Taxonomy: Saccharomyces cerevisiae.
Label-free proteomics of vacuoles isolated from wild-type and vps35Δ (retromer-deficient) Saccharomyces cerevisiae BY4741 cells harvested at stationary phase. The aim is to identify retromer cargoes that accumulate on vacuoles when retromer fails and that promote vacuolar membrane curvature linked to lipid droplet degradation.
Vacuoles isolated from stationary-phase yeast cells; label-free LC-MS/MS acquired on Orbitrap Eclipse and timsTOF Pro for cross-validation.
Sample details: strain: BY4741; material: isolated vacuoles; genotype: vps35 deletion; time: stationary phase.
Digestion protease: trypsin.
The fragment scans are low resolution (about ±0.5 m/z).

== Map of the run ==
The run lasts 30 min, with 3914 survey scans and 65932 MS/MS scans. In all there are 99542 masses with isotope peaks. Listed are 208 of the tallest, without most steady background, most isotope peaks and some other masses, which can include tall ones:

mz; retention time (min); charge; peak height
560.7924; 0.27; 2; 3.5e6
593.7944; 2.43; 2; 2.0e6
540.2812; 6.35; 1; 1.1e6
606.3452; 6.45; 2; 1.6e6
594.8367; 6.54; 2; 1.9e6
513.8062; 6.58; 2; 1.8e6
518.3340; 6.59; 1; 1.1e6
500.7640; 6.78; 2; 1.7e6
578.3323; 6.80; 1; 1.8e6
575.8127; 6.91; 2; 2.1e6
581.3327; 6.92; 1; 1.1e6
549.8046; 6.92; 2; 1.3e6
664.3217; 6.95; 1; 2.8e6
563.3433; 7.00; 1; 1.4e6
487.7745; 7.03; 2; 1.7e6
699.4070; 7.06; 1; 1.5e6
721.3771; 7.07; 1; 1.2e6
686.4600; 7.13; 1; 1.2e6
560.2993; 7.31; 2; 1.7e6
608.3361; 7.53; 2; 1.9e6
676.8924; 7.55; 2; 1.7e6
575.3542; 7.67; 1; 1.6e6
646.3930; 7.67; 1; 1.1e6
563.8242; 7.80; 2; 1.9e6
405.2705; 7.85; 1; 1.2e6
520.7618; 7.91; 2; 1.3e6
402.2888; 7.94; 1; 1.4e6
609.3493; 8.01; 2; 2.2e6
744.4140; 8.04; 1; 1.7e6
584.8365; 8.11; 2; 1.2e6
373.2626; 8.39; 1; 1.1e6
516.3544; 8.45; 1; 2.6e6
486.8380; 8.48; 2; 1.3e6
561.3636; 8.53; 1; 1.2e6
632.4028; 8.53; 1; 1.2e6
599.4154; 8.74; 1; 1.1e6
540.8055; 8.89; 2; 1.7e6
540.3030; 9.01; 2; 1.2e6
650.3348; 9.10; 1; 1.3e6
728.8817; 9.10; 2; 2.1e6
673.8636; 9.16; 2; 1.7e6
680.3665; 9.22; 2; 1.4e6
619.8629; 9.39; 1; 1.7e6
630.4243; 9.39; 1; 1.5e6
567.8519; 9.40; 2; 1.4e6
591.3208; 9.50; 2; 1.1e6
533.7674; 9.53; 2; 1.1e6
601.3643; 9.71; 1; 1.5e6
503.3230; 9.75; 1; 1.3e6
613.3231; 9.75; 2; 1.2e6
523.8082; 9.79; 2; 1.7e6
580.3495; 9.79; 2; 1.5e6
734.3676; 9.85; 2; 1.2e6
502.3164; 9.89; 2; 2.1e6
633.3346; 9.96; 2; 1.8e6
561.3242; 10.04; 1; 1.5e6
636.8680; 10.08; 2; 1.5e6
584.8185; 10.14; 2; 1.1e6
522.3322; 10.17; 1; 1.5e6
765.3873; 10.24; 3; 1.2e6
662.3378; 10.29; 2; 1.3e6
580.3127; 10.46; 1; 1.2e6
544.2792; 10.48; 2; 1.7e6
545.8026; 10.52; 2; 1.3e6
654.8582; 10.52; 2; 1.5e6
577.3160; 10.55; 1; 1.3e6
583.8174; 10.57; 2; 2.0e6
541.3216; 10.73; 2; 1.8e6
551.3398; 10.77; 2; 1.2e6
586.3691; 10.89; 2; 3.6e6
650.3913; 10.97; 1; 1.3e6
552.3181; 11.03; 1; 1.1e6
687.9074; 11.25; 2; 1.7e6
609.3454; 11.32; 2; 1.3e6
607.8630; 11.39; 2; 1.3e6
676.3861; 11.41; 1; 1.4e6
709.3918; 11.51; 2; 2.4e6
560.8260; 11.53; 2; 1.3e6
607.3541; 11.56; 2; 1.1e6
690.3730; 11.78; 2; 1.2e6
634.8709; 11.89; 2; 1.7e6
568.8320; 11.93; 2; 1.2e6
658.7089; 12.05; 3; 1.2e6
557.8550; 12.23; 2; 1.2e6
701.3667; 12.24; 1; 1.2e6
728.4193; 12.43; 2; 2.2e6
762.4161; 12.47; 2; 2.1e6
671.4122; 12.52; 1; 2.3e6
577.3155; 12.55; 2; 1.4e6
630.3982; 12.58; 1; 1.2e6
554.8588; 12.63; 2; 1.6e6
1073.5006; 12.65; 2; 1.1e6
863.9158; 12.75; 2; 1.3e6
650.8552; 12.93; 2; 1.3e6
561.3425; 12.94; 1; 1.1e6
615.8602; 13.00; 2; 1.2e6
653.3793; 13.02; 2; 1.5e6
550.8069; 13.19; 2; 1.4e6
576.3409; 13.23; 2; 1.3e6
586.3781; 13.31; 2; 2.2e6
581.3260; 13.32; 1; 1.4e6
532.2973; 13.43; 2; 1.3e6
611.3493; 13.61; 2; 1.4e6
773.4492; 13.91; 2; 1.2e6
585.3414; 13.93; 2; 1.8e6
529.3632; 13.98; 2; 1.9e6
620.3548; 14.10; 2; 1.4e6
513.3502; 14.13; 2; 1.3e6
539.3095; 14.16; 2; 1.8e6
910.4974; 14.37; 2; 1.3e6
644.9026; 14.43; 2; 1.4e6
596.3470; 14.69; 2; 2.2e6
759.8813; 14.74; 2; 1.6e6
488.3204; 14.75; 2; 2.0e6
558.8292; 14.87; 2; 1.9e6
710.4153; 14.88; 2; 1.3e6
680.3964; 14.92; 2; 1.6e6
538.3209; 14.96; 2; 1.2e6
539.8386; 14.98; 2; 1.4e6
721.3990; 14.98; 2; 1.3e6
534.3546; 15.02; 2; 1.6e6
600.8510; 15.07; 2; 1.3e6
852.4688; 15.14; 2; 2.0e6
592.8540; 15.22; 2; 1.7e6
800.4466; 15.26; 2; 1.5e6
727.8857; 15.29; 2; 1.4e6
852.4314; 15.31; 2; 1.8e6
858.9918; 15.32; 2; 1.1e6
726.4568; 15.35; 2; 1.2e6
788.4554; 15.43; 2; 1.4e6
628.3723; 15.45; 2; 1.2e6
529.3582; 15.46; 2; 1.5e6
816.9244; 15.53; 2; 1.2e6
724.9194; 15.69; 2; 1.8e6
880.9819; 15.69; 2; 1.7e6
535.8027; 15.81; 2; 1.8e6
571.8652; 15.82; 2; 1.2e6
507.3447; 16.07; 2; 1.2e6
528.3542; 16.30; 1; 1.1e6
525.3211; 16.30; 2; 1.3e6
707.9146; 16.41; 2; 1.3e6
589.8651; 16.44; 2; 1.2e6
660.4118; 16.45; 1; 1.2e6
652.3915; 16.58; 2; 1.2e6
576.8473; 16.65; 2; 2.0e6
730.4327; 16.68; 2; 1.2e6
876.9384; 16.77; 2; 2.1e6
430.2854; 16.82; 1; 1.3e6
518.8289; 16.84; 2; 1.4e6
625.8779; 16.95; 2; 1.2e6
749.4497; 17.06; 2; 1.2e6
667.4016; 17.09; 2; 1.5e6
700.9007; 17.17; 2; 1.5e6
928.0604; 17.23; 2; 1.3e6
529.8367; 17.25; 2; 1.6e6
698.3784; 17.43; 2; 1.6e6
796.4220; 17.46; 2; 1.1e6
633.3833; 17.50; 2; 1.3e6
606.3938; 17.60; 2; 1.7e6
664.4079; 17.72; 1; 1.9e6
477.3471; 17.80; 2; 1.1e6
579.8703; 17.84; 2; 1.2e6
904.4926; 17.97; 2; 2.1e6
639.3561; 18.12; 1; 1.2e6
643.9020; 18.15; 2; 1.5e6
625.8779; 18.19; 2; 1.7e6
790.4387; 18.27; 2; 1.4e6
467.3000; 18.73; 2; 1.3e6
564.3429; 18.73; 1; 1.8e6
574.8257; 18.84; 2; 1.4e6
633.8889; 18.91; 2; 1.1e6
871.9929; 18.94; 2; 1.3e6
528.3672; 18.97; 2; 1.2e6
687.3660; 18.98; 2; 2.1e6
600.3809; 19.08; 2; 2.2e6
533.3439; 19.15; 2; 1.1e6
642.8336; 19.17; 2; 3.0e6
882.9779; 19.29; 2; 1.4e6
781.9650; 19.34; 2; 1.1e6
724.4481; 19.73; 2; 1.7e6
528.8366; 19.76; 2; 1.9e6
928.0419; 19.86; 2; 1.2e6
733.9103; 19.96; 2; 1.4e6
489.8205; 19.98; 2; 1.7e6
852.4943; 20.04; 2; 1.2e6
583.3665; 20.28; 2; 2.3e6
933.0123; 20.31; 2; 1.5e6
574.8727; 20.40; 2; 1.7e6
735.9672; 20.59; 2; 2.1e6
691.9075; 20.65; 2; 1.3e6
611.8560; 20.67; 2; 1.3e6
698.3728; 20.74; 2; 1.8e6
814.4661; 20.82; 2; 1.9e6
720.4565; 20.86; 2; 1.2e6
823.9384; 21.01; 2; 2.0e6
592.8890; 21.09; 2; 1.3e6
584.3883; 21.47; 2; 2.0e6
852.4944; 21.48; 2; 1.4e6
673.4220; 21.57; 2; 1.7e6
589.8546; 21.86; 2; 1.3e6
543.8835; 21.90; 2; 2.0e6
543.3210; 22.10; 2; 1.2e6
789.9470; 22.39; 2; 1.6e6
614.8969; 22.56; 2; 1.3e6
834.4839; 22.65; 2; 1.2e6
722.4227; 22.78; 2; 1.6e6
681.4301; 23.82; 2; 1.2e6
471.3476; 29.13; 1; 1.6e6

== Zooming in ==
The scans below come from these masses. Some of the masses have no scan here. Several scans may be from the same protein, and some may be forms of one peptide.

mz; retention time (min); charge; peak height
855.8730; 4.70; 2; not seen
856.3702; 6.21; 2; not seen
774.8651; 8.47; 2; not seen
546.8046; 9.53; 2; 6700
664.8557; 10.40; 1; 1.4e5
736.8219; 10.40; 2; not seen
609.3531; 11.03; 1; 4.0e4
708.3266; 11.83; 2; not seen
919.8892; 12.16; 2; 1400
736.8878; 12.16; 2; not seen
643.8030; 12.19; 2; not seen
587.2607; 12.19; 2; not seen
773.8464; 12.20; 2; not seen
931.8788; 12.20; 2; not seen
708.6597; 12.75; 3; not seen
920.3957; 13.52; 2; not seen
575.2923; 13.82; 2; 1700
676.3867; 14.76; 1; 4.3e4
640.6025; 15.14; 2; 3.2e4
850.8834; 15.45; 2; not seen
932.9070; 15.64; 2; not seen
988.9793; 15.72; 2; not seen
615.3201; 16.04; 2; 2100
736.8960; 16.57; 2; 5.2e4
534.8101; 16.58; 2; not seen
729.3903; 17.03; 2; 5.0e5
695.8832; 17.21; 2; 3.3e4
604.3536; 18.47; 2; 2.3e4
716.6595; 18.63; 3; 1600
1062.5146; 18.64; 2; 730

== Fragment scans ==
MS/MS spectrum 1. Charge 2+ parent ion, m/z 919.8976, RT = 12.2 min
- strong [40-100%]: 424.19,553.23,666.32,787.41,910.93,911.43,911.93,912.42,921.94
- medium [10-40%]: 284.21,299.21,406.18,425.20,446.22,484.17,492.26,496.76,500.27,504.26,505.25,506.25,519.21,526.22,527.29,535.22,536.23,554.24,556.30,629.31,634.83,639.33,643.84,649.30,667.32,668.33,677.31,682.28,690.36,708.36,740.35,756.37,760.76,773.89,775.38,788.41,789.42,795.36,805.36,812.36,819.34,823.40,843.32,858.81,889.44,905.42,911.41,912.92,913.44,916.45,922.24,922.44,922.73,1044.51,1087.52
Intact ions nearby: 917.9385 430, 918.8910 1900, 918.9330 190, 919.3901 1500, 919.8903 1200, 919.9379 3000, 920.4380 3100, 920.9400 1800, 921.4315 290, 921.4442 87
Leading candidate: EYMEIEQEPYNEHK (prob. 99%)
Assigned peaks:
m/z 553.23: b4
m/z 910.93: prec-H2O++
m/z 787.41: y6
m/z 666.32: b5
m/z 424.19: b3
m/z 554.24: b4 13C
m/z 535.22: b4-H2O
m/z 795.36: b6
m/z 788.41: y6 13C
m/z 643.84: y10++
m/z 916.45: y7
m/z 708.36: y11++
m/z 773.89: y12++
m/z 284.21: y2
m/z 667.32: b5 13C
m/z 527.29: y4
m/z 406.18: b3-H2O
m/z 425.20: b3 13C
m/z 905.42: b7-H2O
m/z 690.36: y5
m/z 1044.51: y8

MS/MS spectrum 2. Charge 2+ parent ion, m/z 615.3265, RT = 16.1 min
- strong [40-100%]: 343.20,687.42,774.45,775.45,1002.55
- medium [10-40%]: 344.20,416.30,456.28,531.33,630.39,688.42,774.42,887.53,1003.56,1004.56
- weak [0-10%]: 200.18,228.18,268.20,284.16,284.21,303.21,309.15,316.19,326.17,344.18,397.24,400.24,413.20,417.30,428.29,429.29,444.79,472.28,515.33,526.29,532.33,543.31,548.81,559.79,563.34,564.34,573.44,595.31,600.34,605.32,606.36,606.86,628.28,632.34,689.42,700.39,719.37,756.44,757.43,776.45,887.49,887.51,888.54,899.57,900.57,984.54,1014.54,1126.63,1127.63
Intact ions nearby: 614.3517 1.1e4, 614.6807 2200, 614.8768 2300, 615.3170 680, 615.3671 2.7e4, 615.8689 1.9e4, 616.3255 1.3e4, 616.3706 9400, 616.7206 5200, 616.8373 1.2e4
Leading candidate: NIDISGVDLQR (prob. 99%)
Assigned peaks:
m/z 774.45: y7
m/z 687.42: y6
m/z 1002.55: y9
m/z 343.20: b3
m/z 775.45: y7 13C
m/z 887.53: y8
m/z 688.42: y6 13C
m/z 1003.56: y9 13C
m/z 531.33: y4
m/z 456.28: b4
m/z 416.30: y3
m/z 630.39: y5
m/z 888.54: y8 13C
m/z 228.18: b2
m/z 543.31: b5
m/z 428.29: a4
m/z 326.17: b3-NH3
m/z 606.36: prec-H2O++
m/z 532.33: y4 13C
m/z 756.44: y7-H2O
m/z 200.18: a2
m/z 600.34: b6
m/z 417.30: y3 13C
m/z 303.21: y2
m/z 984.54: y9-H2O
m/z 526.29: b5-NH3
m/z 515.33: a5

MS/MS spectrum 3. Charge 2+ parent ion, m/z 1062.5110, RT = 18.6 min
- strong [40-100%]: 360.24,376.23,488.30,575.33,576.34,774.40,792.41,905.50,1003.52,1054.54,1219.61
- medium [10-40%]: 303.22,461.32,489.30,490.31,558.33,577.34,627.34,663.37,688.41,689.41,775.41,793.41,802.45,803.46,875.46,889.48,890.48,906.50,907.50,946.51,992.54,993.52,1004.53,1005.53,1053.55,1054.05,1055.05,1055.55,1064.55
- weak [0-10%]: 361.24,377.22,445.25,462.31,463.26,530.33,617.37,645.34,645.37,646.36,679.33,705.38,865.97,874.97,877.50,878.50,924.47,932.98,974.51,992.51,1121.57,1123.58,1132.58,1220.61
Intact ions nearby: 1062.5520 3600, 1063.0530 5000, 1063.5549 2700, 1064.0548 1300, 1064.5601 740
Leading candidate: FLDLSSEISEGGSNLSQGQR (prob. 99%)
Assigned peaks:
m/z 575.33: y5
m/z 1003.52: y10
m/z 360.24: y3
m/z 905.50: b8
m/z 792.41: b7
m/z 376.23: b3
m/z 774.40: b7-H2O
m/z 1219.61: y12
m/z 488.30: y4
m/z 889.48: y8
m/z 906.50: b8 13C
m/z 1004.53: y10 13C
m/z 688.41: y6
m/z 793.41: b7 13C
m/z 1053.55: prec-H2O++
m/z 946.51: y9
m/z 489.30: b4
m/z 461.32: a4
m/z 775.41: b7-H2O 13C
m/z 689.41: y6 13C
m/z 802.45: y7
m/z 303.22: y2
m/z 890.48: y8 13C
m/z 663.37: b6
m/z 992.54: b9
m/z 558.33: b5-H2O or y5-NH3
m/z 877.50: a8
m/z 974.51: b9-H2O
m/z 377.22: b3 13C
m/z 645.34: b6-H2O
m/z 1121.57: b10
m/z 1132.58: y11
m/z 865.97: y17-H2O++
m/z 874.97: y17++
m/z 361.24: y3 13C
m/z 1220.61: y12 13C

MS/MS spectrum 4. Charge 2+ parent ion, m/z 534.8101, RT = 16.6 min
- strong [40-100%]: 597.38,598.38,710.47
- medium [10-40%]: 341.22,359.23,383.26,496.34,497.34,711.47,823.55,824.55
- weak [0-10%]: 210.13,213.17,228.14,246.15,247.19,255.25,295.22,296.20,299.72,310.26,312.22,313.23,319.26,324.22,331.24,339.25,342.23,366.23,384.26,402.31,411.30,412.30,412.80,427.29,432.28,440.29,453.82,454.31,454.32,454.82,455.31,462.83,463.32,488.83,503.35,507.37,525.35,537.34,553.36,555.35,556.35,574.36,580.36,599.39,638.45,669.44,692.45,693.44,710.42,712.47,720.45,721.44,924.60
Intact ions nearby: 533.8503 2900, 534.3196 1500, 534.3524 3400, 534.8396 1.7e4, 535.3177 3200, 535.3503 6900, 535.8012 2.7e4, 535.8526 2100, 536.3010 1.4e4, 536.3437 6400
Leading candidate: GSTILTIAHR (prob. 99%)
Assigned peaks:
m/z 597.38: y5
m/z 710.47: y6
m/z 598.38: y5 13C
m/z 711.47: y6 13C
m/z 496.34: y4
m/z 341.22: b4-H2O
m/z 383.26: y3
m/z 823.55: y7
m/z 359.23: b4
m/z 312.22: y2
m/z 246.15: b3
m/z 228.14: b3-H2O
m/z 295.22: y2-NH3
m/z 692.45: y6-H2O
m/z 366.23: y3-NH3
m/z 331.24: a4
m/z 384.26: y3 13C
m/z 580.36: y5-NH3
m/z 454.32: b5-H2O
m/z 555.35: b6-H2O
m/z 924.60: y8

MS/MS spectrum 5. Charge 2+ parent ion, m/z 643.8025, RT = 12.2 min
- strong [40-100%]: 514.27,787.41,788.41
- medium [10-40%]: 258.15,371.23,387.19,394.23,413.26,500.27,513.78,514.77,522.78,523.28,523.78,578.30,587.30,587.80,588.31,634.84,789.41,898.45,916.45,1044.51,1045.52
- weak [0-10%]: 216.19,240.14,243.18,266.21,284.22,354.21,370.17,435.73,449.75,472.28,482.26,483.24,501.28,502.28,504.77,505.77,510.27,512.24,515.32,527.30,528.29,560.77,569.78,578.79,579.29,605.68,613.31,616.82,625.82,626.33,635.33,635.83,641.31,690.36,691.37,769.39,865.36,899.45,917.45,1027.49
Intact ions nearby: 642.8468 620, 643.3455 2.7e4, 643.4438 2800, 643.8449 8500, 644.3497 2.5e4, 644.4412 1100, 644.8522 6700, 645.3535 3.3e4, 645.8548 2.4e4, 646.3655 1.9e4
Compared with scan 1, the neutral mass is about 552.19 Da lighter. Recurring here: scan 1's y2, y4, y5, y6, y7 and y8. Moved by the same mass: scan 1's b6 to 243.18 (b2 here).
Leading candidate: IEQEPYNEHK (prob. 99%)
Assigned peaks:
m/z 787.41: y6
m/z 788.41: y6 13C
m/z 522.78: y8++
m/z 371.23: b3
m/z 513.78: y8-H2O++
m/z 587.30: y9++
m/z 916.45: y7
m/z 500.27: b4
m/z 578.30: y9-H2O++
m/z 413.26: y3
m/z 898.45: y7-H2O
m/z 1044.51: y8
m/z 634.84: prec-H2O++
m/z 394.23: y6++
m/z 501.28: b4 13C
m/z 917.45: y7 13C
m/z 482.26: b4-H2O
m/z 690.36: y5
m/z 472.28: a4
m/z 243.18: b2
m/z 527.30: y4
m/z 769.39: y6-H2O
m/z 1027.49: y8-NH3
m/z 284.22: y2
m/z 266.21: y2-H2O
m/z 510.27: y4-NH3
m/z 354.21: b3-NH3

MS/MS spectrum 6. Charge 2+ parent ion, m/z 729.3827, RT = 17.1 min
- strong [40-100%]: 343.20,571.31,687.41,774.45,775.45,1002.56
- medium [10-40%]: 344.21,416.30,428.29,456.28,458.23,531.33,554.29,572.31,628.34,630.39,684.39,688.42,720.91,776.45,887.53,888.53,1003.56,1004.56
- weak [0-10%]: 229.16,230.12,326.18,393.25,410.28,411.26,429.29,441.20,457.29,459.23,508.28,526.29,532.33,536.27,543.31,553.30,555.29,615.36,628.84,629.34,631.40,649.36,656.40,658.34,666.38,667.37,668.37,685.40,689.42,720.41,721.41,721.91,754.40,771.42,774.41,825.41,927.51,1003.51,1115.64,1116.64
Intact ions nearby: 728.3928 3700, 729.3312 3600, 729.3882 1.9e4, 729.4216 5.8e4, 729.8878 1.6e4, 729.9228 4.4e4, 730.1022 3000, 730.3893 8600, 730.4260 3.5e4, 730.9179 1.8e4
Compared with scan 2, this peptide measures about 228.11 Da heavier. The peaks in common include scan 2's y3, y4, y5, y6, y7, y8 and y9. Moved by the same mass: that scan's b2 to 456.28 (b4 here), b3 to 571.31 (b5 here), b4 to 684.39 (b6 here), b5 to 771.42 (b7 here).
Leading candidate: IDNIDISGVDLQR (prob. 99%)
Assigned peaks:
m/z 774.45: y7
m/z 1002.56: y9
m/z 343.20: b3
m/z 571.31: b5
m/z 687.41: y6
m/z 775.45: y7 13C
m/z 887.53: y8
m/z 428.29: a4
m/z 456.28: b4
m/z 531.33: y4
m/z 688.42: y6 13C
m/z 684.39: b6
m/z 888.53: y8 13C
m/z 554.29: b5-NH3
m/z 572.31: b5 13C
m/z 416.30: y3
m/z 630.39: y5
m/z 667.37: b6-NH3
m/z 532.33: y4 13C
m/z 685.40: b6 13C
m/z 656.40: a6
m/z 457.29: b4 13C
m/z 553.30: b5-H2O
m/z 1115.64: y10
m/z 771.42: b7
m/z 615.36: y11++
m/z 555.29: b5-NH3 13C
m/z 543.31: a5
m/z 666.38: b6-H2O
m/z 754.40: b7-NH3
m/z 1003.51: y9 13C
m/z 326.18: b3-NH3
m/z 927.51: b9
m/z 229.16: b2
m/z 1116.64: y10 13C
m/z 631.40: y5 13C
m/z 720.41: prec-H2O++

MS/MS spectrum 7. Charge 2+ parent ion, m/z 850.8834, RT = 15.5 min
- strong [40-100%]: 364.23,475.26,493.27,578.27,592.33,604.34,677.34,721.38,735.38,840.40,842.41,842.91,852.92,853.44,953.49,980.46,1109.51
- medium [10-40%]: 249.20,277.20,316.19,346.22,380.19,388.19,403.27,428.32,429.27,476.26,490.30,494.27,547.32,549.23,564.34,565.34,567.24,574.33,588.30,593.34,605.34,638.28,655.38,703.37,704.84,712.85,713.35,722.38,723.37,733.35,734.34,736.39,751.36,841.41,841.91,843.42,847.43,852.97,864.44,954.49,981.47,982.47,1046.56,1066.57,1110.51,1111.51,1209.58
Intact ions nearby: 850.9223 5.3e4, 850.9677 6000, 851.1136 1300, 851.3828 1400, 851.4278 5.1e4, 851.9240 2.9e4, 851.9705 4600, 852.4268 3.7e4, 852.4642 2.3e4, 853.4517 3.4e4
Leading candidate: LYSEVEMNMNSVER (prob. 99%)
Assigned peaks:
m/z 493.27: b4
m/z 592.33: b5
m/z 735.38: y6
m/z 475.26: b4-H2O
m/z 604.34: y5
m/z 980.46: y8
m/z 364.23: b3
m/z 721.38: b6
m/z 1109.51: y9
m/z 249.20: a2
m/z 712.85: y12++
m/z 490.30: y4
m/z 277.20: b2
m/z 564.34: a5
m/z 593.34: b5 13C
m/z 1110.51: y9 13C
m/z 981.47: y8 13C
m/z 841.91: prec-H2O++
m/z 722.38: b6 13C
m/z 476.26: b4-H2O 13C
m/z 574.33: b5-H2O
m/z 605.34: y5 13C
m/z 403.27: y3
m/z 346.22: b3-H2O
m/z 736.39: y6 13C
m/z 703.37: b6-H2O

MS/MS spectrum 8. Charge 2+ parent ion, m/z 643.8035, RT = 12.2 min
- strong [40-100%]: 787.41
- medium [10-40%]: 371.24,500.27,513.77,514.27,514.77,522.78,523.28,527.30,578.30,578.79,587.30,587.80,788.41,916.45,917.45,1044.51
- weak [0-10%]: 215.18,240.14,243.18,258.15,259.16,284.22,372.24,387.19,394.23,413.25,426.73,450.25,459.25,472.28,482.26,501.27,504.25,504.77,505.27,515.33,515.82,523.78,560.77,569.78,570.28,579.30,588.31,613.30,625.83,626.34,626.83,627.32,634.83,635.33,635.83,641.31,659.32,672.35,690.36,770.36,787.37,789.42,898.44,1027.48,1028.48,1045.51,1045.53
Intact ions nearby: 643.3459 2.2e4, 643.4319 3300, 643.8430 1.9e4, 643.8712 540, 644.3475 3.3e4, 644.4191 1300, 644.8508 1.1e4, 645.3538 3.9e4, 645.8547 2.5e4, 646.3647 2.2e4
The same precursor as scan 5 and at about the same time. Recurring here: that scan's y4, y5, y6, y6++, y7, y8, y8++ and y9++.
Leading candidate: IEQEPYNEHK (prob. 99%)
Assigned peaks:
m/z 787.41: y6
m/z 788.41: y6 13C
m/z 587.30: y9++
m/z 371.24: b3
m/z 500.27: b4
m/z 513.77: y8-H2O++
m/z 916.45: y7
m/z 522.78: y8++
m/z 917.45: y7 13C
m/z 1044.51: y8
m/z 527.30: y4
m/z 578.30: y9-H2O++
m/z 1027.48: y8-NH3
m/z 690.36: y5
m/z 898.44: y7-H2O
m/z 472.28: a4
m/z 501.27: b4 13C
m/z 413.25: y3
m/z 372.24: b3 13C
m/z 482.26: b4-H2O
m/z 284.22: y2
m/z 215.18: a2
m/z 672.35: y5-H2O
m/z 634.83: prec-H2O++
m/z 770.36: y6-NH3
m/z 243.18: b2
m/z 394.23: y6++
m/z 1045.51: y8 13C
m/z 1028.48: y8-NH3 13C

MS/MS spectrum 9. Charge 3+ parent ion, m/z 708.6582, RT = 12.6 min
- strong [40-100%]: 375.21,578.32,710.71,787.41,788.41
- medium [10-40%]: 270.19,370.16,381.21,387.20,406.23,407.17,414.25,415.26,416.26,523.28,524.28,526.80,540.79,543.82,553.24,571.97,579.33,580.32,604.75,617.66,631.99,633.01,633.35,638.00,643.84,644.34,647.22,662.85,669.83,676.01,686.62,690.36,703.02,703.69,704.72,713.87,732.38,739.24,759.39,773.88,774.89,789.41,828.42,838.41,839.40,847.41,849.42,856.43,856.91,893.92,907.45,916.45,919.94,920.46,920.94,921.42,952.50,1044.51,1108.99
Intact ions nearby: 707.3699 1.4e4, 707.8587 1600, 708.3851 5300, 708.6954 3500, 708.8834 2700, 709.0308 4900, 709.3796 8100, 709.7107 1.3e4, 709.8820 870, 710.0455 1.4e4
Compared with scan 1, this peptide measures about 285.17 Da heavier. The peaks in common include that scan's y5, y6, y7, y8, y10++ and y12++. Shifted by that mass: scan 1's b4 to 838.41 (b6 here).
Leading candidate: VK[+58.0055]EYMEIEQEPYNEHK (prob. 75%)
Assigned peaks:
m/z 787.41: y6
m/z 578.32: b4
m/z 919.94: y14++
m/z 387.20: a3
m/z 916.45: y7
m/z 643.84: y10++
m/z 540.79: b8++
m/z 856.43: b13++
m/z 690.36: y5
m/z 773.88: y12++
m/z 604.75: b9++
m/z 838.41: b6
m/z 1044.51: y8
m/z 579.33: b4 13C
m/z 703.02: prec-H2O+++

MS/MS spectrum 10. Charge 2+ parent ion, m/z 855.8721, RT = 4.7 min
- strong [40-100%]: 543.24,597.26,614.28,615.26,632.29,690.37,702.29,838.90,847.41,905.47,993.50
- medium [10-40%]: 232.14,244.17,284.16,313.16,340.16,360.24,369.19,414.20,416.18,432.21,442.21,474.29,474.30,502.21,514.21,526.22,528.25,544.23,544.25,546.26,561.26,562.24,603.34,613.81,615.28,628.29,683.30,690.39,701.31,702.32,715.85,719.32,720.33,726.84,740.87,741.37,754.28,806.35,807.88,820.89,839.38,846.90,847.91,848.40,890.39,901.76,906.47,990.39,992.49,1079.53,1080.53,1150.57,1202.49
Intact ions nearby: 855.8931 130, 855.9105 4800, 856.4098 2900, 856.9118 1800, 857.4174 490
Leading candidate: ETSNEASSTNSENVNK (prob. 99%)
Assigned peaks:
m/z 632.29: b6
m/z 543.24: b5-H2O
m/z 690.37: y6
m/z 905.47: y8
m/z 614.28: b6-H2O
m/z 702.29: b7-NH3
m/z 1079.53: y10
m/z 906.47: y8 13C
m/z 740.87: y14++
m/z 1080.53: y10 13C
m/z 474.30: y4
m/z 360.24: y3
m/z 701.31: b7-H2O
m/z 719.32: b7
m/z 992.49: y9
m/z 846.90: prec-H2O++
m/z 806.35: b8
m/z 561.26: b5
m/z 1150.57: y11
m/z 414.20: b4-H2O
m/z 603.34: y5
m/z 432.21: b4
m/z 244.17: y2-NH3
m/z 890.39: b9-NH3

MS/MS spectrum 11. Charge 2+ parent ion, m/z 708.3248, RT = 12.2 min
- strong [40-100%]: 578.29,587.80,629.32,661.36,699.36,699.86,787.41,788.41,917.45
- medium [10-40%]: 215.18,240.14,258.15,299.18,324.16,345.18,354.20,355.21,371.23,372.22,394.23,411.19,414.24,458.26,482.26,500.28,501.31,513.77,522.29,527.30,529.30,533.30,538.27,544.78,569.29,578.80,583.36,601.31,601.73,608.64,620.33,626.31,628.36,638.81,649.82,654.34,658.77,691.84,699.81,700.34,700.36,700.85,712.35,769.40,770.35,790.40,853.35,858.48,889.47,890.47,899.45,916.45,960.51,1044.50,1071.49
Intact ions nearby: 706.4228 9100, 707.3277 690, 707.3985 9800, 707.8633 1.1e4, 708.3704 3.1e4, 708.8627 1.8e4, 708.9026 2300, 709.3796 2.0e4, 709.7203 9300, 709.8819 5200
Compared with scan 8, this peptide measures about 129.04 Da heavier. Recurring here: that scan's y4, y6, y6++, y7 and y8. Shifted by that mass: scan 8's b2 to 372.22 (b3 here), b3 to 500.28 (b4 here), b4 to 629.32 (b5 here).
Leading candidate: EIEQEPYNEHK (prob. 98%)
Assigned peaks:
m/z 787.41: y6
m/z 699.36: prec-H2O++
m/z 629.32: b5
m/z 482.26: b4-H2O
m/z 372.22: b3
m/z 354.20: b3-H2O
m/z 500.28: b4
m/z 1044.50: y8
m/z 916.45: y7
m/z 889.47: b7
m/z 899.45: y7-NH3
m/z 215.18: a2
m/z 769.40: y6-H2O
m/z 394.23: y6++
m/z 527.30: y4

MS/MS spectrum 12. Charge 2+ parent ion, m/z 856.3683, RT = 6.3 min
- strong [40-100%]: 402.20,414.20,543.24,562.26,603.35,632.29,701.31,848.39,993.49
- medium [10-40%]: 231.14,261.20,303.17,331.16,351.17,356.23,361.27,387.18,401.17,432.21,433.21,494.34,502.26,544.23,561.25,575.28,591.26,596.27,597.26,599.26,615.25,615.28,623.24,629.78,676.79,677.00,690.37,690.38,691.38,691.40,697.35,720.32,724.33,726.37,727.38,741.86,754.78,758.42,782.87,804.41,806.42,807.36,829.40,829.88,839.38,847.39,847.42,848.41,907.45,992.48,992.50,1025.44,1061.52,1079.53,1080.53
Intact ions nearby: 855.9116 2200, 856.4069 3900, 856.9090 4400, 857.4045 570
Leading candidate: ETSNEASSTNSENVNK at M+1 (prob. 60%); alternatively ETSNEASSTN[+0.9840]SENVNK (prob. 5%)
Assigned peaks under the best match:
m/z 632.29: b6
m/z 543.24: b5-H2O
m/z 414.20: b4-H2O
m/z 603.35: y5
m/z 701.31: b7-H2O
m/z 561.25: b5
m/z 804.41: y7
m/z 697.35: y13++
m/z 806.42: b8
m/z 907.45: b9
m/z 1079.53: y10
m/z 261.20: y2
m/z 231.14: b2
m/z 690.37: y6
m/z 992.48: y9
m/z 432.21: b4
m/z 615.25: b6-NH3
m/z 1061.52: y10-H2O

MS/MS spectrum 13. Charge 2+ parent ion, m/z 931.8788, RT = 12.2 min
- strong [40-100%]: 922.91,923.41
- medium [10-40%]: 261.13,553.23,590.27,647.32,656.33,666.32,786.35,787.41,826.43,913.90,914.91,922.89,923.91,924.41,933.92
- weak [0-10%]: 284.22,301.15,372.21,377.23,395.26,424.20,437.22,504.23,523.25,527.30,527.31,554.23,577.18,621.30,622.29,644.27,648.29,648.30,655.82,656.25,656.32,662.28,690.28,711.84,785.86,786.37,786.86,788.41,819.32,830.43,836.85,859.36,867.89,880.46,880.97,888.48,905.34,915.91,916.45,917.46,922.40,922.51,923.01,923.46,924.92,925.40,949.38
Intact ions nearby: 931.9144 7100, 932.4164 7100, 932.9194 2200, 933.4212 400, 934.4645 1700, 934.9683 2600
Leading candidate: no reliable match

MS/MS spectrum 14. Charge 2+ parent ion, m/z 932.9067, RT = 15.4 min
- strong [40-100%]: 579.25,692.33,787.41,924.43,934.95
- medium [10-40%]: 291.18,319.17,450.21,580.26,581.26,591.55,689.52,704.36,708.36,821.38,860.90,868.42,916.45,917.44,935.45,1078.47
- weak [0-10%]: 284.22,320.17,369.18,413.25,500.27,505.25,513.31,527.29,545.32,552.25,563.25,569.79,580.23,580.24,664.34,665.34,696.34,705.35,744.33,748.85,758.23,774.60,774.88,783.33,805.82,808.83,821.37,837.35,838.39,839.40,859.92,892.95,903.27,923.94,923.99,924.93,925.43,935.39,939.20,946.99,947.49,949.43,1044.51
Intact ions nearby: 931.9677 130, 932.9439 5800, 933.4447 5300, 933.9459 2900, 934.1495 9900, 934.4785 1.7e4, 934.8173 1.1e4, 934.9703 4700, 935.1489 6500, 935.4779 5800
Against scan 1, this peptide measures about 26.02 Da heavier. The peaks in common include scan 1's y2, y4, y6, y7, y8 and y11++. Shifted by that mass: scan 1's b3 to 450.21, b4 to 579.25, b5 to 692.33, b6 to 821.38.
Leading candidate: [+26.0157]-EYMEIEQEPYNEHK (prob. 90%)
Assigned peaks:
m/z 579.25: b4
m/z 787.41: y6
m/z 692.33: b5
m/z 450.21: b3
m/z 291.18: a2
m/z 319.17: b2
m/z 916.45: y7
m/z 1078.47: b8
m/z 821.38: b6
m/z 708.36: y11++
m/z 923.94: prec-H2O++
m/z 527.29: y4
m/z 949.43: b7
m/z 1044.51: y8
m/z 664.34: a5
m/z 284.22: y2
m/z 580.23: b4 13C
m/z 413.25: y3

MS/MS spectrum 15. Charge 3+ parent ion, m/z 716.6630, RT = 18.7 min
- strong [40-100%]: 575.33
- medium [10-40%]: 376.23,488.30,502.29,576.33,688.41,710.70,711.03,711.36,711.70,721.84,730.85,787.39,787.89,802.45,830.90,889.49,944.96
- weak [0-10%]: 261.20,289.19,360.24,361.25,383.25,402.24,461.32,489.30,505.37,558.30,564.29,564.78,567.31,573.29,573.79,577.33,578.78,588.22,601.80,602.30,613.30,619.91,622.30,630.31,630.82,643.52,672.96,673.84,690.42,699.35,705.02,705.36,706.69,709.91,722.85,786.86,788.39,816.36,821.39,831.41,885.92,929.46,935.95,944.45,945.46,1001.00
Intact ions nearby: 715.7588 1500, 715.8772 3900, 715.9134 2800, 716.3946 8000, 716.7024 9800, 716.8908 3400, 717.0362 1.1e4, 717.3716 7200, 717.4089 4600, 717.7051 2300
Against scan 3, the neutral mass is about 23.96 Da heavier. Recurring here: that scan's b3, y3, y4, y5, y6, y7 and y8. Shifted by that mass: scan 3's b7 to 816.36, b8 to 929.46.
Leading candidate: FLDLSSEISEGGSNLSQGQR plus an aluminium ion in place of three protons (+23.958 Da), site not determined (prob. 90%)
Assigned peaks:
m/z 575.33: y5
m/z 711.03: prec-H2O+++
m/z 688.41: y6
m/z 488.30: y4
m/z 802.45: y7
m/z 730.85: b14++
m/z 502.29: y10++
m/z 889.49: y8
m/z 721.84: b14-H2O++
m/z 376.23: b3
m/z 360.24: y3
m/z 929.46: b8
m/z 261.20: b2
m/z 1001.00: y19++
m/z 944.45: y18++
m/z 630.31: b12++
m/z 573.29: b10++
m/z 816.36: b7
m/z 461.32: a4
m/z 786.86: y15++

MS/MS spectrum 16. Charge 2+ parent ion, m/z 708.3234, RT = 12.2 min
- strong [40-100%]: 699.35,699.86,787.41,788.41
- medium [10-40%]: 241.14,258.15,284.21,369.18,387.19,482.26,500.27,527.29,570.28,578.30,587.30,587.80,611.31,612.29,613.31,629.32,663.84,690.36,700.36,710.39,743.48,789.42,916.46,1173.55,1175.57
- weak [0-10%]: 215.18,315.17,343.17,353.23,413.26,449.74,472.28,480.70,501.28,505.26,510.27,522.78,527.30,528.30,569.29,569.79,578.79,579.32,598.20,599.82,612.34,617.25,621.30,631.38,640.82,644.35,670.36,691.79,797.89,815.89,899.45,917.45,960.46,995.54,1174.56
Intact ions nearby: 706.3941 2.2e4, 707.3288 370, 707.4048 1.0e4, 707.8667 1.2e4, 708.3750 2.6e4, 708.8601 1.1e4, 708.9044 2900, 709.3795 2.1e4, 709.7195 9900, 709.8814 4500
Same precursor as scan 11 and at about the same time. Shared peaks include scan 11's b4, b5, y4, y6 and y7.
Leading candidate: EIEQEPYNEHK (prob. 99%)
Assigned peaks:
m/z 787.41: y6
m/z 699.35: prec-H2O++
m/z 788.41: y6 13C
m/z 587.30: y9++
m/z 629.32: b5
m/z 284.21: y2
m/z 916.46: y7
m/z 482.26: b4-H2O
m/z 611.31: b5-H2O
m/z 690.36: y5
m/z 500.27: b4
m/z 527.29: y4
m/z 1173.55: y9
m/z 472.28: a4
m/z 413.26: y3
m/z 510.27: y4-NH3
m/z 917.45: y7 13C
m/z 522.78: y8++
m/z 1174.56: y9 13C
m/z 215.18: a2
m/z 449.74: y7-H2O++
m/z 899.45: y7-NH3

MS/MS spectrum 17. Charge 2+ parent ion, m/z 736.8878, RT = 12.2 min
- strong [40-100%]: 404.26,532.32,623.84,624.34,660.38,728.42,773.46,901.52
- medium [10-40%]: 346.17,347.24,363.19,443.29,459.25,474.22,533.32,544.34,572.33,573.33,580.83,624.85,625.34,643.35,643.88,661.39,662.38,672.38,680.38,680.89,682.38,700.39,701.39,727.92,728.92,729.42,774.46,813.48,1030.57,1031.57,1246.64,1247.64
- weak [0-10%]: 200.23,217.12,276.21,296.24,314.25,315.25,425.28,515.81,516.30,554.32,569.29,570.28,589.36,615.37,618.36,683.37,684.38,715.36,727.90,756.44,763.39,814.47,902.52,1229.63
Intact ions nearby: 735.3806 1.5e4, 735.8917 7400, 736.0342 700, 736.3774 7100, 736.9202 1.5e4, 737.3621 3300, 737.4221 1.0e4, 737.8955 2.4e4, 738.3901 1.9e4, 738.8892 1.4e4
Leading candidate: LISEEQLQQGATR (prob. 99%)
Assigned peaks:
m/z 660.38: y6
m/z 532.32: y5
m/z 773.46: y7
m/z 404.26: y4
m/z 901.52: y8
m/z 623.84: y11++
m/z 700.39: b6
m/z 572.33: b5
m/z 727.92: prec-H2O++
m/z 661.39: y6 13C
m/z 774.46: y7 13C
m/z 1030.57: y9
m/z 533.32: y5 13C
m/z 544.34: a5
m/z 1246.64: y11
m/z 680.38: y12++
m/z 443.29: b4
m/z 813.48: b7
m/z 701.39: b6 13C
m/z 643.35: y6-NH3
m/z 1031.57: y9 13C
m/z 672.38: a6
m/z 1247.64: y11 13C
m/z 682.38: b6-H2O
m/z 347.24: y3
m/z 1229.63: y11-NH3
m/z 756.44: y7-NH3
m/z 515.81: y9++
m/z 902.52: y8 13C
m/z 296.24: b3-H2O
m/z 314.25: b3
m/z 814.47: b7 13C
m/z 425.28: b4-H2O
m/z 276.21: y2
m/z 554.32: b5-H2O

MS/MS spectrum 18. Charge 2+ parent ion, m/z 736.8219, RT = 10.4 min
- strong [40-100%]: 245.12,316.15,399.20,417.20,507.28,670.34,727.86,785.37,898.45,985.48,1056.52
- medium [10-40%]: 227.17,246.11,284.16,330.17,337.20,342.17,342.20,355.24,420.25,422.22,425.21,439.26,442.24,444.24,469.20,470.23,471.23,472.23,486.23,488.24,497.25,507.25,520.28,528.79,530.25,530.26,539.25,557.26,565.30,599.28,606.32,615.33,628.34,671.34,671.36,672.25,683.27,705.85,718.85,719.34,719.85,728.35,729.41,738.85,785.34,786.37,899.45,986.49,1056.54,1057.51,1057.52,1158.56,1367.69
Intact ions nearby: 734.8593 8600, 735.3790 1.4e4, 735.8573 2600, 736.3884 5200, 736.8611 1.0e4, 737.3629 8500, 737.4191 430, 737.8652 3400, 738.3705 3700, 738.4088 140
Leading candidate: DEATASIDYSSDAK (prob. 99%)
Assigned peaks:
m/z 727.86: prec-H2O++
m/z 670.34: y6
m/z 245.12: b2
m/z 985.48: y9
m/z 785.37: y7
m/z 417.20: b4
m/z 316.15: b3
m/z 399.20: b4-H2O
m/z 507.28: y5
m/z 898.45: y8
m/z 1056.52: y10
m/z 557.26: b6-H2O
m/z 470.23: b5-H2O
m/z 671.34: y6 13C
m/z 899.45: y8 13C
m/z 420.25: y4
m/z 786.37: y7 13C
m/z 986.49: y9 13C
m/z 488.24: b5
m/z 528.79: y10++
m/z 471.23: b5-H2O 13C
m/z 227.17: b2-H2O

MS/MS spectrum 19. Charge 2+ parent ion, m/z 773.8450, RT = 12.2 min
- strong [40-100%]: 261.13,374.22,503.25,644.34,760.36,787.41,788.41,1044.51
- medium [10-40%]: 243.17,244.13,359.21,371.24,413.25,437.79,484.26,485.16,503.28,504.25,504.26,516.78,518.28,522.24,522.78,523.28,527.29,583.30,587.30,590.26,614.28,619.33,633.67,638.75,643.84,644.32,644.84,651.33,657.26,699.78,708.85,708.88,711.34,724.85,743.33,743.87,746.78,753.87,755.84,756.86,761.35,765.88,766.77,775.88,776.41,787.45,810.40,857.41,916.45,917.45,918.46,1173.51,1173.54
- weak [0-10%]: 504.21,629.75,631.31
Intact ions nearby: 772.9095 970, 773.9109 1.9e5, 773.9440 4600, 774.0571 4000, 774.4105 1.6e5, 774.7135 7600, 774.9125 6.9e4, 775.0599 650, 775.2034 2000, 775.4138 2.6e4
Against scan 11, the neutral mass is about 131.04 Da heavier. Shared peaks include scan 11's y4, y6, y7 and y8. Shifted by that mass: that scan's b3 to 503.25 (b4 here), b4 to 631.31 (b5 here), b5 to 760.36 (b6 here).
Leading candidate: MEIEQEPYNEHK (prob. 99%)
Assigned peaks:
m/z 787.41: y6
m/z 374.22: b3
m/z 261.13: b2
m/z 760.36: b6
m/z 503.25: b4
m/z 1044.51: y8
m/z 761.35: b6 13C
m/z 643.84: y10++
m/z 527.29: y4
m/z 1173.54: y9
m/z 413.25: y3
m/z 857.41: b7
m/z 485.16: b4-H2O
m/z 916.45: y7
m/z 243.17: b2-H2O
m/z 743.33: b6-NH3
m/z 522.78: y8++
m/z 587.30: y9++
m/z 614.28: b5-NH3
m/z 631.31: b5

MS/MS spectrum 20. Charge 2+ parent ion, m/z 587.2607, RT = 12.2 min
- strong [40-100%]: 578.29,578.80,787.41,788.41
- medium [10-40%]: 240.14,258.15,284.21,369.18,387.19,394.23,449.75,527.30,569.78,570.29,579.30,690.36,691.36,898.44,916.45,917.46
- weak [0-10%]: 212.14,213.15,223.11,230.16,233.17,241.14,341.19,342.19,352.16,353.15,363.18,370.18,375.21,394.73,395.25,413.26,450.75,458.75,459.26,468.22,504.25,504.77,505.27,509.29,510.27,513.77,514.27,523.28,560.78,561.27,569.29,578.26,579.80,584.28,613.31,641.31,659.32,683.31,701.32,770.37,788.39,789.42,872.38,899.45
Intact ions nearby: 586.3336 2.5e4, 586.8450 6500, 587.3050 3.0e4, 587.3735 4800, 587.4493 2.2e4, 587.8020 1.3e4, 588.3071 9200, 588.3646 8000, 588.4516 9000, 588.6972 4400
Compared with scan 5, the neutral mass is about 113.08 Da lighter. The peaks in common include scan 5's y2, y3, y4, y5, y6, y6++ and y7. Moved by the same mass: that scan's b3 to 258.15 (b2 here), b4 to 387.19 (b3 here).
Leading candidate: EQEPYNEHK (prob. 99%)
Assigned peaks:
m/z 578.29: prec-H2O++
m/z 787.41: y6
m/z 394.23: y6++
m/z 916.45: y7
m/z 240.14: b2-H2O
m/z 527.30: y4
m/z 369.18: b3-H2O
m/z 284.21: y2
m/z 449.75: y7-H2O++
m/z 387.19: b3
m/z 690.36: y5
m/z 258.15: b2
m/z 917.46: y7 13C
m/z 898.44: y7-H2O
m/z 509.29: y4-H2O
m/z 230.16: a2
m/z 458.75: y7++
m/z 413.26: y3
m/z 770.37: y6-NH3
m/z 788.39: y6 13C
m/z 872.38: b7-H2O

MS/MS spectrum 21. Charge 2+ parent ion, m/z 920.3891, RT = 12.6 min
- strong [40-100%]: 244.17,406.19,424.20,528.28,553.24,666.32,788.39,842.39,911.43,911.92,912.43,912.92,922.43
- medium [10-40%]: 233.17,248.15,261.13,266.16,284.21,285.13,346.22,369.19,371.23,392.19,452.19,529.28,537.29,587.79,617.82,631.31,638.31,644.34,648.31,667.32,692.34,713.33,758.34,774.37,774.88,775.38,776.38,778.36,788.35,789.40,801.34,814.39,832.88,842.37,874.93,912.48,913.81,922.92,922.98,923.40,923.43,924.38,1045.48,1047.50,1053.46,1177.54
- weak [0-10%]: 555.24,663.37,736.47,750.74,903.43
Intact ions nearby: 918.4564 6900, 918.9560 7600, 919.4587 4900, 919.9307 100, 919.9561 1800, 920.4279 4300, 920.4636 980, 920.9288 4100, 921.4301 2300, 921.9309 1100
Relative to scan 1, this peptide measures about 0.98 Da heavier. The peaks in common include scan 1's b3, b4, b5, y2, y10++ and y12++.
Leading candidate: EYMEIEQEPYN[+0.9840]EHK (prob. 55%)
Assigned peaks:
m/z 553.24: b4
m/z 788.39: y6
m/z 911.43: prec-H2O++
m/z 406.19: b3-H2O
m/z 424.20: b3
m/z 666.32: b5
m/z 528.28: y4
m/z 284.21: y2
m/z 774.37: y12++
m/z 1045.48: y8
m/z 587.79: y9++
m/z 667.32: b5 13C
m/z 638.31: a5
m/z 648.31: b5-H2O
m/z 266.16: y2-H2O
m/z 644.34: y10++

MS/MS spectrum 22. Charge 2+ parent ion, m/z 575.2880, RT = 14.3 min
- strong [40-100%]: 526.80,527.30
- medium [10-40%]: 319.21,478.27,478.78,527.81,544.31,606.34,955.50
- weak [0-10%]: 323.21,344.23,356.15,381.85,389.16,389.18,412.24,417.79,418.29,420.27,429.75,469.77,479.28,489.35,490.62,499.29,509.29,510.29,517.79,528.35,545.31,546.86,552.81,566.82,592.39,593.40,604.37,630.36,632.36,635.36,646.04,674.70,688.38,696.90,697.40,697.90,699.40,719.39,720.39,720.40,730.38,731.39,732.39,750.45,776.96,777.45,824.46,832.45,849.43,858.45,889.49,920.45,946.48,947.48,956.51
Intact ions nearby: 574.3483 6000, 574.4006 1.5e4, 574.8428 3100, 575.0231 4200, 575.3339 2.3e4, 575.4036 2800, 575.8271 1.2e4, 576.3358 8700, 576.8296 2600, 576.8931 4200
Leading candidate: PPPQWPQDGK (prob. 99%)
Assigned peaks:
m/z 526.80: y9++
m/z 478.27: y8++
m/z 544.31: y5
m/z 606.34: b5
m/z 955.50: y8
m/z 319.21: y3
m/z 730.38: y6
m/z 420.27: b4
m/z 946.48: b8
m/z 545.31: y5 13C
m/z 956.51: y8 13C
m/z 731.39: y6 13C
m/z 858.45: y7

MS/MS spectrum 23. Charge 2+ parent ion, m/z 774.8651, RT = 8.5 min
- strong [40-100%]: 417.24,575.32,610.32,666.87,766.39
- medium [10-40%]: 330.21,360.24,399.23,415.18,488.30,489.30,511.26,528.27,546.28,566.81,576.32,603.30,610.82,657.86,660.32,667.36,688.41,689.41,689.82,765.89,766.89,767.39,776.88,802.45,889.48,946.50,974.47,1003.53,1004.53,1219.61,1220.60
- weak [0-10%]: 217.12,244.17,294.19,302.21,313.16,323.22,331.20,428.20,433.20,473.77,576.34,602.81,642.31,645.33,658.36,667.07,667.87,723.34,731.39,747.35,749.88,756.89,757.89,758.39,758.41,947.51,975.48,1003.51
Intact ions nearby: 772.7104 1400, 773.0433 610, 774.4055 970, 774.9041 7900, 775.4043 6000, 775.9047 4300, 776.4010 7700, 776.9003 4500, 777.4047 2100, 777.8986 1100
Against scan 3, the neutral mass is about 575.29 Da lighter. The peaks in common include scan 3's y4, y5, y6, y7, y8, y9, y10 and y12. Shifted by that mass: scan 3's b7 to 217.12 (b2 here), b8 to 330.21 (b3 here), b9 to 417.24 (b4 here), b10 to 546.28 (b5 here).
Leading candidate: SEISEGGSNLSQGQR (prob. 99%)
Assigned peaks:
m/z 575.32: y5
m/z 610.32: y12++
m/z 417.24: b4
m/z 666.87: y13++
m/z 802.45: y7
m/z 1003.53: y10
m/z 488.30: y4
m/z 688.41: y6
m/z 566.81: y11++
m/z 765.89: prec-H2O++
m/z 946.50: y9
m/z 360.24: y3
m/z 1219.61: y12
m/z 603.30: b6
m/z 528.27: b5-H2O
m/z 330.21: b3
m/z 399.23: b4-H2O
m/z 889.48: y8
m/z 576.32: y5 13C
m/z 660.32: b7
m/z 974.47: b10
m/z 689.41: y6 13C
m/z 657.86: y13-H2O++
m/z 1220.60: y12 13C
m/z 546.28: b5
m/z 217.12: b2
m/z 947.51: y9 13C
m/z 313.16: b3-NH3
m/z 975.48: b10 13C
m/z 642.31: b7-H2O
m/z 473.77: y9++
m/z 731.39: y14++
m/z 747.35: b8
m/z 302.21: a3

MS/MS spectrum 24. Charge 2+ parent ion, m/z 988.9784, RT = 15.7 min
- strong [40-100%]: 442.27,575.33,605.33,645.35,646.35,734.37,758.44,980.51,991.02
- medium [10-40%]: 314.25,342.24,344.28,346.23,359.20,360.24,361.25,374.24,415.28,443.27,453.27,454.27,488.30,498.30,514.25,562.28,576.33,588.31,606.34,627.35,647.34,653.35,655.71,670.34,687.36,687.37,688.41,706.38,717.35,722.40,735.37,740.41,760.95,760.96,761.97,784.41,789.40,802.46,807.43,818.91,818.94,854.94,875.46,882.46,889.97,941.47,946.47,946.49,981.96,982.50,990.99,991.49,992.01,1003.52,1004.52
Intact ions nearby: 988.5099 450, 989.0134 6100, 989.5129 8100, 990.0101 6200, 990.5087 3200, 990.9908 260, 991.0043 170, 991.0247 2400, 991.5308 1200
Against scan 3, the neutral mass is about 147.07 Da lighter. The peaks in common include scan 3's y3, y4, y5, y6, y7, y9 and y10. Shifted by that mass: that scan's b4 to 342.24 (b3 here), b7 to 645.35 (b6 here), b8 to 758.44 (b7 here).
Leading candidate: LDLSSEISEGGSNLSQGQR (prob. 99%)
Assigned peaks:
m/z 758.44: b7
m/z 575.33: y5
m/z 645.35: b6
m/z 740.41: b7-H2O
m/z 360.24: y3
m/z 688.41: y6
m/z 946.47: y9
m/z 802.46: y7
m/z 498.30: b5-H2O
m/z 488.30: y4
m/z 314.25: a3
m/z 576.33: y5 13C
m/z 1003.52: y10
m/z 342.24: b3
m/z 784.41: y7-H2O
m/z 627.35: b6-H2O

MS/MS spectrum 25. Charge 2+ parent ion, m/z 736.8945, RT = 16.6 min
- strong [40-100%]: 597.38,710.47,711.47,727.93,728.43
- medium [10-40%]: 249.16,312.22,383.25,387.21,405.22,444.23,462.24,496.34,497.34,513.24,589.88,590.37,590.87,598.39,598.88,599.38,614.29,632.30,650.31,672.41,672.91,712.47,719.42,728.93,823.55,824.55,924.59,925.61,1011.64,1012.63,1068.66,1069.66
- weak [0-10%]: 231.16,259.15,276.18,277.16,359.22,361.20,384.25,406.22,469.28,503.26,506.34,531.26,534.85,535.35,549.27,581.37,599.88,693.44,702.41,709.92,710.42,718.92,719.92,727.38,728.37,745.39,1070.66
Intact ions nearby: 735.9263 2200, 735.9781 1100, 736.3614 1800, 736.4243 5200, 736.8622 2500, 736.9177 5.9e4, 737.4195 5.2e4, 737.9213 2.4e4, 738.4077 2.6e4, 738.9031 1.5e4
Against scan 4, this peptide measures about 404.17 Da heavier. The peaks in common include scan 4's y2, y3, y4, y5, y6, y7 and y8. Shifted by that mass: that scan's b3 to 650.31 (b6 here).
Leading candidate: EFQGSTILTIAHR (prob. 99%)
Assigned peaks:
m/z 710.47: y6
m/z 597.38: y5
m/z 727.93: prec-H2O++
m/z 711.47: y6 13C
m/z 823.55: y7
m/z 924.59: y8
m/z 598.88: y11++
m/z 496.34: y4
m/z 383.25: y3
m/z 1068.66: y10
m/z 387.21: b3-H2O
m/z 598.39: y5 13C
m/z 1011.64: y9
m/z 405.22: b3
m/z 444.23: b4-H2O
m/z 249.16: a2
m/z 632.30: b6-H2O
m/z 925.61: y8 13C
m/z 650.31: b6
m/z 462.24: b4
m/z 312.22: y2
m/z 672.41: y12++
m/z 1012.63: y9 13C
m/z 497.34: y4 13C
m/z 549.27: b5
m/z 384.25: y3 13C
m/z 506.34: y9++
m/z 745.39: b7-H2O
m/z 534.85: y10++
m/z 406.22: b3 13C
m/z 531.26: b5-H2O
m/z 693.44: y6-NH3
m/z 259.15: b2-H2O
m/z 277.16: b2

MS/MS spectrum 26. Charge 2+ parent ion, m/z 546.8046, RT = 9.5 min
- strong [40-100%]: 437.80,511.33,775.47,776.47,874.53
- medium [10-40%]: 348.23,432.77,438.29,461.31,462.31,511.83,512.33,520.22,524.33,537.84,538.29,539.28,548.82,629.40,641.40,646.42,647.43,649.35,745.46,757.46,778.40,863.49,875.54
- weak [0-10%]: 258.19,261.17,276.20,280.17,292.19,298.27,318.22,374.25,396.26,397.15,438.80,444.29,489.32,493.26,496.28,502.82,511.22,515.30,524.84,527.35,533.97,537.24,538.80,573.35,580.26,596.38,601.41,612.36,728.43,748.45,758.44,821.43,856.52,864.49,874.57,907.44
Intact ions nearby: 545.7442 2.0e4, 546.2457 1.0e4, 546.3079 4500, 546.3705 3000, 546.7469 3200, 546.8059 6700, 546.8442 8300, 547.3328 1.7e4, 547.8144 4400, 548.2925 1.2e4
Leading candidate: AFVEK[+57.0215]LNSK (prob. 75%)
Assigned peaks:
m/z 775.47: y6
m/z 874.53: y7
m/z 437.80: y7++
m/z 511.33: y8++
m/z 776.47: y6 13C
m/z 646.42: y5
m/z 757.46: y6-H2O
m/z 537.84: prec-H2O++
m/z 647.43: y5 13C
m/z 348.23: y3
m/z 461.31: y4
m/z 745.46: b6
m/z 629.40: y5-NH3
m/z 318.22: b3
m/z 728.43: b6-NH3
m/z 856.52: y7-H2O
m/z 444.29: y4-NH3

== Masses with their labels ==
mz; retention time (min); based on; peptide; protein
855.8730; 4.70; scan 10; ETSNEASSTNSENVNK; YBT1
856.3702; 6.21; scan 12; ETSNEASSTNSENVNK at M+1 (uncertain); YBT1, if the peptide is right
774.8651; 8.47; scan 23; SEISEGGSNLSQGQR; YBT1
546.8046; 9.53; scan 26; AFVEK[+57.0215]LNSK (uncertain); YBT1, if the peptide is right
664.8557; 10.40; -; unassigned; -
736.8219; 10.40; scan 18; DEATASIDYSSDAK; YBT1
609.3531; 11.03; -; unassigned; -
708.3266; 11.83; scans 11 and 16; EIEQEPYNEHK; YBT1
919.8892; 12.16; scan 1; EYMEIEQEPYNEHK; YBT1
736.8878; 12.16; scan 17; LISEEQLQQGATR; YBT1
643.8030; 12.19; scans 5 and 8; IEQEPYNEHK; YBT1
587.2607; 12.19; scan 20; EQEPYNEHK; YBT1
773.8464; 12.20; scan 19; MEIEQEPYNEHK; YBT1
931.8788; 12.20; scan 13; unassigned; -
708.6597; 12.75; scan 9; VK[+58.0055]EYMEIEQEPYNEHK (uncertain); YBT1, if the peptide is right
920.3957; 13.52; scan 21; EYMEIEQEPYN[+0.9840]EHK (uncertain); YBT1, if the peptide is right
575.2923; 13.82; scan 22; PPPQWPQDGK; YBT1
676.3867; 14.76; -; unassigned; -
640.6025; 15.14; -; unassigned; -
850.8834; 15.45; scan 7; LYSEVEMNMNSVER; YBT1
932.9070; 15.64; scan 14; [+26.0157]-EYMEIEQEPYNEHK; YBT1
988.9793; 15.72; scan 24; LDLSSEISEGGSNLSQGQR; YBT1
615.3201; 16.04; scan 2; NIDISGVDLQR; YBT1
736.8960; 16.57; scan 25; EFQGSTILTIAHR; YBT1
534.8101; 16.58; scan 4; GSTILTIAHR; YBT1
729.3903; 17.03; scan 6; IDNIDISGVDLQR; YBT1
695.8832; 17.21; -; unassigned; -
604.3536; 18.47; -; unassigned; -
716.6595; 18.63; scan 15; FLDLSSEISEGGSNLSQGQR and an aluminium ion in place of three protons (+23.958 Da), position not fixed by the fragments; YBT1
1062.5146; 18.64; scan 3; FLDLSSEISEGGSNLSQGQR; YBT1

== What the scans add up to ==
- Scans 1, 2, 3, 4, 5, 6, 7, 8, 10, 11, 14, 15, 16, 17, 18, 19, 20, 22, 23, 24 and 25: 17 peptides of ATP-dependent bile acid permease (YBT1, P32386). These scans cover residues 1339-1352, 1355-1368, 1371-1380, 1441-1453, 1496-1544, 1563-1576 and 1584-1596 of its 1661 residues. Scans 9, 12, 21 and 26 may belong here too.